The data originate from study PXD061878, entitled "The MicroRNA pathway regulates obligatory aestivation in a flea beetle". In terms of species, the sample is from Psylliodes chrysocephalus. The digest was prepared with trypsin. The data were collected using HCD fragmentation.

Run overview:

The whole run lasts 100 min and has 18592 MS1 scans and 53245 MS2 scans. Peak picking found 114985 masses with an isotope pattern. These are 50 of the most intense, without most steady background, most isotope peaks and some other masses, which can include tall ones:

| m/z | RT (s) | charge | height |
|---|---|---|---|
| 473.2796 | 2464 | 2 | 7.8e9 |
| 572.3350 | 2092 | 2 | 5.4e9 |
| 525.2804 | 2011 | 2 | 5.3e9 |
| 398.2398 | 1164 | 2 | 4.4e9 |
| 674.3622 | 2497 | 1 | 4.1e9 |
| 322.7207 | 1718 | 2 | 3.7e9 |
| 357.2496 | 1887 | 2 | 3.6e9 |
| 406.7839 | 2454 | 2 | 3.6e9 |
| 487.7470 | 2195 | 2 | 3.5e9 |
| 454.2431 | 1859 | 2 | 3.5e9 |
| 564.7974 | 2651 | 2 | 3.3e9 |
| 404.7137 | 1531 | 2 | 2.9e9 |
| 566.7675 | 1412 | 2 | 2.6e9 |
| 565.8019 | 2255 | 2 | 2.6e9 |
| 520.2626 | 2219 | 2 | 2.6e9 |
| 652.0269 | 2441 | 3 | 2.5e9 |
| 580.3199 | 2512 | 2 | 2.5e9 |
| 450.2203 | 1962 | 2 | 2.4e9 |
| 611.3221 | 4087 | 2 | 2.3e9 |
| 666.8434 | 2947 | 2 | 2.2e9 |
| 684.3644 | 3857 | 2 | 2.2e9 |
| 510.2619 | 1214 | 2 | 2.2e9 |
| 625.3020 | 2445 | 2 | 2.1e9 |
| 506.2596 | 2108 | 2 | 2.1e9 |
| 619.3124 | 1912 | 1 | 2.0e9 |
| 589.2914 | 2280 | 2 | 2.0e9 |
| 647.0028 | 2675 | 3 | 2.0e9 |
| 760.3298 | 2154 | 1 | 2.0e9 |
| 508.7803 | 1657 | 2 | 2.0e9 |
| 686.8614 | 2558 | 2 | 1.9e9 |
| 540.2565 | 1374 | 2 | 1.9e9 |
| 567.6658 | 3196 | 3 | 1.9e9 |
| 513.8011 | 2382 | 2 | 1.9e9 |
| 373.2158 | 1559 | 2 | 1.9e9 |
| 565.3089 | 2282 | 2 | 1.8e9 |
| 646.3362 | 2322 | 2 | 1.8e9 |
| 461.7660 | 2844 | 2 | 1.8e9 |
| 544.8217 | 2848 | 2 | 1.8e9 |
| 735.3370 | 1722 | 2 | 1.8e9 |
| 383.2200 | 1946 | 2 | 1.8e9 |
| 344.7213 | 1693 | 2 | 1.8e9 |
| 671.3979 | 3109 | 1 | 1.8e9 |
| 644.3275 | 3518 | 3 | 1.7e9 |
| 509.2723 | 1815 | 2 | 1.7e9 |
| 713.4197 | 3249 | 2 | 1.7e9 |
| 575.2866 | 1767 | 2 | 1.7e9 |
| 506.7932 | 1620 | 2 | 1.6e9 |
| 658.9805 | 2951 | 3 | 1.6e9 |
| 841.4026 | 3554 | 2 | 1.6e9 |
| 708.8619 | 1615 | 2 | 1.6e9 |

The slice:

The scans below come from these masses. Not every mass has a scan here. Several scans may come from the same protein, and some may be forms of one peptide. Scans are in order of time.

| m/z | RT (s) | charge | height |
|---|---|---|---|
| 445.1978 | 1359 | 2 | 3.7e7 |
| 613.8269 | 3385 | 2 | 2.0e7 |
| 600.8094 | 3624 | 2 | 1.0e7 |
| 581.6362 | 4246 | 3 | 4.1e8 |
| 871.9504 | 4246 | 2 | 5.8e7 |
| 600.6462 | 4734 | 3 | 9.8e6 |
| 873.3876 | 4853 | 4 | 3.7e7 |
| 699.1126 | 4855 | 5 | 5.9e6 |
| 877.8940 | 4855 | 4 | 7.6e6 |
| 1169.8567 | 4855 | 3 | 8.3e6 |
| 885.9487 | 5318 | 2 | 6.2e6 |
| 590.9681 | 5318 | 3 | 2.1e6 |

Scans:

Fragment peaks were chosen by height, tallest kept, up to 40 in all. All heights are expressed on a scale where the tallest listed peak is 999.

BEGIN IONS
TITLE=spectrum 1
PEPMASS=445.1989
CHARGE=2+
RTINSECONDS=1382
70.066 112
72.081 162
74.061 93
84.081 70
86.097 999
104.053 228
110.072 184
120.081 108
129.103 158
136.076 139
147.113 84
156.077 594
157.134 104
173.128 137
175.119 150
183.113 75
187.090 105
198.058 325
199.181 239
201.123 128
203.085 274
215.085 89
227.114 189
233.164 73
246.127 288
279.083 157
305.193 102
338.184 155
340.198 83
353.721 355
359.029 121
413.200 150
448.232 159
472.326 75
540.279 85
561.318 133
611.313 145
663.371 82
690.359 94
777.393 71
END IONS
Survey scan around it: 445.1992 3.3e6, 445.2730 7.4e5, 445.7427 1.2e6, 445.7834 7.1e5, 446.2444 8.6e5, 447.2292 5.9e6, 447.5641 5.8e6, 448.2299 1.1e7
Suggested sequence: M[Oxidation]MAAELAH (uncertain) / MM[Oxidation]AAELAH (uncertain)
Protein: Myosin light chain alkali (PSYICH_LOCUS12988, A0A9P0GK47)
Peak identities under the best match:
86.097 immonium L/I
104.053 immonium M
110.072 immonium H
156.077 y1
215.085 b2-CH4SO
227.114 y2
279.083 b2
340.198 y3
413.200 prec-CH4SO^2
540.279 y5
611.313 y6

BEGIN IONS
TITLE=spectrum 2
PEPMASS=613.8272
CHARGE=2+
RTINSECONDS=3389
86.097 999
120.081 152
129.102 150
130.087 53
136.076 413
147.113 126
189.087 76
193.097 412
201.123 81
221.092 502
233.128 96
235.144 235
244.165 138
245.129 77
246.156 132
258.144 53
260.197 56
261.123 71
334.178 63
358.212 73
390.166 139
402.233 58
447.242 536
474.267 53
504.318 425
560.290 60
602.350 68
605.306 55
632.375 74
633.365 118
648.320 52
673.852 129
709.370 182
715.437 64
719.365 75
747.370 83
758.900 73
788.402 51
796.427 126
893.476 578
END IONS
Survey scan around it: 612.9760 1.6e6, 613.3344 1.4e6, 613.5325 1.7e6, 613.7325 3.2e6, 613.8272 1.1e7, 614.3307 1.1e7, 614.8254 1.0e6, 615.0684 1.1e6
Suggested sequence: GYIPYEPFLK (secure)
Protein: Myosin light chain alkali (PSYICH_LOCUS12988, A0A9P0GK47)
Peak identities:
86.097 immonium L/I
120.081 immonium F
129.102 y1-H2O
130.087 y1-NH3
136.076 immonium Y
147.113 y1
193.097 a2
221.092 b2
233.128 internal-PY-CO
245.129 internal-PF
260.197 y2
261.123 internal-PY
334.178 b3
358.212 internal-PFL
390.166 internal-PYE
447.242 y7^2
504.318 y4
633.365 y5
747.370 internal-PYEPFL
796.427 y6
893.476 y7

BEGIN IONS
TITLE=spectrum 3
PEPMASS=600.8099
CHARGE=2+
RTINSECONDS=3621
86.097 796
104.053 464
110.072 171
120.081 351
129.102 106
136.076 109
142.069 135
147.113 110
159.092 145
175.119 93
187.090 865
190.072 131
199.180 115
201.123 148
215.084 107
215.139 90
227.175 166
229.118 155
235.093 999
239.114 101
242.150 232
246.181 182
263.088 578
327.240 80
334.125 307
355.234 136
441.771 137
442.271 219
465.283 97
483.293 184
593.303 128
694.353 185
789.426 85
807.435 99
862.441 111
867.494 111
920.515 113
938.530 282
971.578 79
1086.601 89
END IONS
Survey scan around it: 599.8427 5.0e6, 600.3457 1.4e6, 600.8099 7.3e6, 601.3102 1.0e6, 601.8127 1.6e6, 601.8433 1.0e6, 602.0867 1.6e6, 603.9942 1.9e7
Suggested sequence: MMAAELAHTLL (favoured)
Protein: Myosin light chain alkali (PSYICH_LOCUS12988, A0A9P0GK47), if the peptide is right
Peak identities:
86.097 immonium L/I
104.053 immonium M
110.072 immonium H
215.139 internal-TL
227.175 y2-H2O
235.093 a2
239.114 internal-HT
263.088 b2
334.125 b3
465.283 y4-H2O
483.293 y4
867.494 y8
920.515 y9-H2O
938.530 y9

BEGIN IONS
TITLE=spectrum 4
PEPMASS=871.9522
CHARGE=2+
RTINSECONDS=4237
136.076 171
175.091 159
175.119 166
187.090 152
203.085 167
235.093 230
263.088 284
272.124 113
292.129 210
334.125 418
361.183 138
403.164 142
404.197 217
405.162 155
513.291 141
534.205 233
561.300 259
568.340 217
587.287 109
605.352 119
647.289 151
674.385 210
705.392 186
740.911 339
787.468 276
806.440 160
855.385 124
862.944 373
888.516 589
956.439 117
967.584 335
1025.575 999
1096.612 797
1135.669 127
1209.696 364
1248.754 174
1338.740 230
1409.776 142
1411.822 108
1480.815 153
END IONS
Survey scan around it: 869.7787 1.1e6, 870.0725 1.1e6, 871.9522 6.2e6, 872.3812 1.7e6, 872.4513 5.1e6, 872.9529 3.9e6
Suggested sequence: MMAAELAHTLLSLGER (secure)
Protein: Myosin light chain alkali (PSYICH_LOCUS12988, A0A9P0GK47)
Peak identities:
175.091 internal-MA-CO
175.119 y1
203.085 internal-MA
235.093 a2
263.088 b2
272.124 internal-AAE
334.125 b3
361.183 y3
403.164 internal-MAAE
405.162 b4
513.291 y9^2
534.205 b5
561.300 y5
605.352 y11^2
647.289 b6
674.385 y6
705.392 y13^2
740.911 y14^2
787.468 y7
855.385 b8
862.944 prec-H2O^2
888.516 y8
956.439 b9
1025.575 y9
1096.612 y10
1209.696 y11
1338.740 y12
1409.776 y13
1480.815 y14

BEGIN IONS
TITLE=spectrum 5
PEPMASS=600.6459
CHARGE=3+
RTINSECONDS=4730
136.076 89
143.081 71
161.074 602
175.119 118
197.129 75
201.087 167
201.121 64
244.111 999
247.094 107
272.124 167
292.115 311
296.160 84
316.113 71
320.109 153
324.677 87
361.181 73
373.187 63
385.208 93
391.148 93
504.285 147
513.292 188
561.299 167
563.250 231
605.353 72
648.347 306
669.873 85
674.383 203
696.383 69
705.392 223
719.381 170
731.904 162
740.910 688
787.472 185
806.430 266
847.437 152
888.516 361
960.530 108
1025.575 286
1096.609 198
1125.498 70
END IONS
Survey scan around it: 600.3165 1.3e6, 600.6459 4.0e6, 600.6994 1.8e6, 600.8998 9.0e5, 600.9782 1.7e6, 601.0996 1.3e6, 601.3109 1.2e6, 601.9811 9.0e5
Relative to scan 4, the neutral mass is about 57.03 Da heavier. Shared peaks include scan 4's y7, y8, y9, y9^2, y10, y11^2, y13^2 and y14^2. Moved by the same mass: that scan's b2 to 320.109, b3 to 391.148.
Suggested sequence: [Carbamidomethyl]-MMAAELAHTLLSLGER (favoured) / M[Carbamidomethyl]MAAELAHTLLSLGER (outside chance)
Protein: Myosin light chain alkali (PSYICH_LOCUS12988, A0A9P0GK47)
Peak identities under the best match:
143.081 internal-AA
161.074 a1
175.119 y1
201.087 internal-AE
201.121 internal-LS
272.124 internal-AAE
292.115 a2
320.109 b2
361.181 y3
385.208 internal-AAEL
391.148 b3
504.285 y9-H2O^2
513.292 y9^2
561.299 y5
605.353 y11^2
669.873 y12^2
674.383 y6
696.383 y13-H2O^2
705.392 y13^2
731.904 y14-H2O^2
740.910 y14^2
787.472 y7
806.430 y15^2
888.516 y8
1025.575 y9
1096.609 y10

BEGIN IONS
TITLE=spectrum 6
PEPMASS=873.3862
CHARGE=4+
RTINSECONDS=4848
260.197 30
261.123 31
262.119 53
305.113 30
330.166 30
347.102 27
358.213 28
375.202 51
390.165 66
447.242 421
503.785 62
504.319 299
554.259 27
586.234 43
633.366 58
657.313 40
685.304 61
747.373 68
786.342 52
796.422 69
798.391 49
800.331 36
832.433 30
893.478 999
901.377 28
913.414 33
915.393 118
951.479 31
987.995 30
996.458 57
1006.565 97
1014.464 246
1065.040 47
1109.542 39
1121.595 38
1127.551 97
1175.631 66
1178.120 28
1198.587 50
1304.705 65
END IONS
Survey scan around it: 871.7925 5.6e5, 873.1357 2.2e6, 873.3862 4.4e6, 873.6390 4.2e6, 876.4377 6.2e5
Suggested sequence: LTDPETEEVLADC[Carbamidomethyl]MGQEDDDGYIPYEPFLK picked at isotope +1 (probable)
Protein: Myosin light chain alkali (PSYICH_LOCUS12988, A0A9P0GK47)
Peak identities:
260.197 y2
261.123 internal-PY
330.166 b3
347.102 internal-ADC[Carbamidomethyl]
358.213 internal-PFL
390.165 internal-PYE
447.242 y7^2
503.785 y8^2
504.319 y4
586.234 internal-PETEE
633.366 y5
657.313 b6
685.304 internal-PETEEV
747.373 internal-PYEPFL
796.422 y6
893.478 y7
915.393 b8
996.458 b9-H2O
1006.565 y8
1014.464 b9
1109.542 b10-H2O
1127.551 b10
1198.587 b11

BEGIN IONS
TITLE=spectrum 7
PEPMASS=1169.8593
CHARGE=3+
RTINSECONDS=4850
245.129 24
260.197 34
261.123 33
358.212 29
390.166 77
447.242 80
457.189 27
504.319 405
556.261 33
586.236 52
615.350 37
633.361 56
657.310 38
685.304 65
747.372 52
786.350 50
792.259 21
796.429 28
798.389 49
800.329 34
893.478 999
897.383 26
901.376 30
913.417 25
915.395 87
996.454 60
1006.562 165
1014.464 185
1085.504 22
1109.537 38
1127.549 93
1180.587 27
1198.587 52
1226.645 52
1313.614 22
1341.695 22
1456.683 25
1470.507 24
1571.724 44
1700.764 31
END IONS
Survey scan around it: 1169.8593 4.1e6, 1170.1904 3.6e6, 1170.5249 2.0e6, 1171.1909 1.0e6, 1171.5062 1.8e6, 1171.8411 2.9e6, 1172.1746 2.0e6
Suggested sequence: LTDPETEEVLADC[Carbamidomethyl]M[Oxidation]GQEDDDGYIPYEPFLK picked at isotope +2 (probable)
Protein: Myosin light chain alkali (PSYICH_LOCUS12988, A0A9P0GK47)
Peak identities:
245.129 internal-PF
260.197 y2
261.123 internal-PY
358.212 internal-PFL
390.166 internal-PYE
447.242 y7^2
504.319 y4
556.261 b5
586.236 internal-PETEE
615.350 y5-H2O
633.361 y5
657.310 b6
685.304 internal-PETEEV
747.372 internal-PYEPFL
786.350 b7
796.429 y6
893.478 y7
897.383 b8-H2O
915.395 b8
996.454 b9-H2O
1006.562 y8
1014.464 b9
1109.537 b10-H2O
1127.549 b10
1198.587 b11
1226.645 y10
1313.614 b12
1571.724 y13
1700.764 y14

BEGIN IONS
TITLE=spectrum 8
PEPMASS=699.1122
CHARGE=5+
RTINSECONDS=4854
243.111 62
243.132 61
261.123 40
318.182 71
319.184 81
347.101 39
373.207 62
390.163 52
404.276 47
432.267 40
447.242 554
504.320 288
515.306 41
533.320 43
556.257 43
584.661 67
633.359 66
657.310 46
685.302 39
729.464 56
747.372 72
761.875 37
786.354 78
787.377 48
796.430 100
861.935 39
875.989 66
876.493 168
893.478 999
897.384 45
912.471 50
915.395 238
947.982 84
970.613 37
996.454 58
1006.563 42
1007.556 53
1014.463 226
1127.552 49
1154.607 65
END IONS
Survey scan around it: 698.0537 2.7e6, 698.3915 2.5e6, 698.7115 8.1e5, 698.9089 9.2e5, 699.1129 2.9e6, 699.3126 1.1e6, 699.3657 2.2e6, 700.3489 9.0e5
Suggested sequence: LTDPETEEVLADC[Carbamidomethyl]MGQEDDDGYIPYEPFLK picked at isotope +2 (probable)
Protein: Myosin light chain alkali (PSYICH_LOCUS12988, A0A9P0GK47)
Peak identities:
261.123 internal-PY
347.101 internal-ADC[Carbamidomethyl]
447.242 y7^2
504.320 y4
556.257 b5
633.359 y5
657.310 b6
685.302 internal-PETEEV
747.372 internal-PYEPFL
786.354 b7
796.430 y6
893.478 y7
897.384 b8-H2O
915.395 b8
996.454 b9-H2O
1006.563 y8
1014.463 b9
1127.552 b10

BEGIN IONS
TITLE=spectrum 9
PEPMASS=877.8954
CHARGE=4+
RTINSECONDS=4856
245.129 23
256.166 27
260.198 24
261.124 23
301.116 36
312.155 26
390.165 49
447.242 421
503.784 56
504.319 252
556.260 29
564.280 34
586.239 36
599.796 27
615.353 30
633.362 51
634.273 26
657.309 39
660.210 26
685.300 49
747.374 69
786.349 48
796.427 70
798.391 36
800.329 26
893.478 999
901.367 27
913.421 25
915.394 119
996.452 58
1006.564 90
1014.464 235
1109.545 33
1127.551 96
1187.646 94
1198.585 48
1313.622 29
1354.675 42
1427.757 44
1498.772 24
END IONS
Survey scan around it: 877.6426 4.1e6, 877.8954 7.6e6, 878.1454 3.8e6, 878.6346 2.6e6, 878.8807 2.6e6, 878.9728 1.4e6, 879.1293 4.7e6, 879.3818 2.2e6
Suggested sequence: LTDPETEEVLADC[Carbamidomethyl]M[Oxidation]GQEDDDGYIPYEPFLK picked at isotope +3 (probable)
Protein: Myosin light chain alkali (PSYICH_LOCUS12988, A0A9P0GK47)
Peak identities:
245.129 internal-PF
260.198 y2
261.124 internal-PY
312.155 b3-H2O
390.165 internal-PYE
447.242 y7^2
503.784 y8^2
504.319 y4
556.260 b5
586.239 internal-PETEE
615.353 y5-H2O
633.362 y5
657.309 b6
685.300 internal-PETEEV
747.374 internal-PYEPFL
786.349 b7
796.427 y6
893.478 y7
915.394 b8
996.452 b9-H2O
1006.564 y8
1014.464 b9
1109.545 b10-H2O
1127.551 b10
1198.585 b11
1313.622 b12

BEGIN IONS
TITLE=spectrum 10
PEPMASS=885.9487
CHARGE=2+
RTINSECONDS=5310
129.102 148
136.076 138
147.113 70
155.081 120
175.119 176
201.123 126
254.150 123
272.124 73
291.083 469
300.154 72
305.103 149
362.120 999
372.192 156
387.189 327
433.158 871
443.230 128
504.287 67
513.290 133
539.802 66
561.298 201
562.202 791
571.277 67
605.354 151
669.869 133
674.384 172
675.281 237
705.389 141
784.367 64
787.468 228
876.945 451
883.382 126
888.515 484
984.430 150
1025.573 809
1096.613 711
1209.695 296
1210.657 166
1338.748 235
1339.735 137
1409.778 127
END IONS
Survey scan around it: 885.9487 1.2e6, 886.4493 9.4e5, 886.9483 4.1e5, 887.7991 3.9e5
Relative to scan 4, this peptide measures about 27.99 Da heavier. Shared peaks include that scan's y9, y9^2, y10, y11, y11^2, y12, y13 and y13^2. Shifted by that mass: scan 4's b2 to 291.083, b3 to 362.120, b4 to 433.158, b5 to 562.202, b6 to 675.281.
Suggested sequence: [Formyl]-MMAAELAHTLLSLGER (probable)
Protein: Myosin light chain alkali (PSYICH_LOCUS12988, A0A9P0GK47)
Peak identities:
175.119 y1
201.123 internal-LS
272.124 internal-AAE
291.083 b2
300.154 internal-LGE
362.120 b3
387.189 internal-SLGE
433.158 b4
504.287 y9-H2O^2
513.290 y9^2
539.802 y10-H2O^2
561.298 y5
562.202 b5
605.354 y11^2
669.869 y12^2
674.384 y6
675.281 b6
705.389 y13^2
787.468 y7
876.945 prec-H2O^2
883.382 b8
888.515 y8
984.430 b9
1025.573 y9
1096.613 y10
1209.695 y11
1338.748 y12
1409.778 y13

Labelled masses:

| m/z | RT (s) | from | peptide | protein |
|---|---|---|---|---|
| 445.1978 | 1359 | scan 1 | M[Oxidation]MAAELAH (site uncertain) | Myosin light chain alkali (A0A9P0GK47) |
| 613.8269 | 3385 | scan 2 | GYIPYEPFLK | Myosin light chain alkali (A0A9P0GK47) |
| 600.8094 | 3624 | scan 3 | MMAAELAHTLL (uncertain) | Myosin light chain alkali (A0A9P0GK47), if the peptide is right |
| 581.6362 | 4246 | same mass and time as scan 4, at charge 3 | MMAAELAHTLLSLGER | Myosin light chain alkali (A0A9P0GK47) |
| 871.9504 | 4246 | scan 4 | MMAAELAHTLLSLGER | Myosin light chain alkali (A0A9P0GK47) |
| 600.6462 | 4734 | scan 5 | [Carbamidomethyl]-MMAAELAHTLLSLGER (site uncertain) | Myosin light chain alkali (A0A9P0GK47) |
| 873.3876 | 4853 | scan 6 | LTDPETEEVLADC[Carbamidomethyl]MGQEDDDGYIPYEPFLK picked at isotope +1 | Myosin light chain alkali (A0A9P0GK47) |
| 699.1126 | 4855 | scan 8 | LTDPETEEVLADC[Carbamidomethyl]MGQEDDDGYIPYEPFLK picked at isotope +2 | Myosin light chain alkali (A0A9P0GK47) |
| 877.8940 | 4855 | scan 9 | LTDPETEEVLADC[Carbamidomethyl]M[Oxidation]GQEDDDGYIPYEPFLK picked at isotope +3 | Myosin light chain alkali (A0A9P0GK47) |
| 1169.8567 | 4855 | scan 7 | LTDPETEEVLADC[Carbamidomethyl]M[Oxidation]GQEDDDGYIPYEPFLK picked at isotope +2 | Myosin light chain alkali (A0A9P0GK47) |
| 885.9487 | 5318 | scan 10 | [Formyl]-MMAAELAHTLLSLGER | Myosin light chain alkali (A0A9P0GK47) |
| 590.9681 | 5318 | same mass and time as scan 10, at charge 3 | [Formyl]-MMAAELAHTLLSLGER | Myosin light chain alkali (A0A9P0GK47) |

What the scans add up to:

- Scans 1, 2, 4, 5, 6, 7, 8, 9 and 10: 4 peptides of Myosin light chain alkali (PSYICH_LOCUS12988, A0A9P0GK47). These scans cover residues 101-146 of its 150 residues. Scan 3 may belong here too.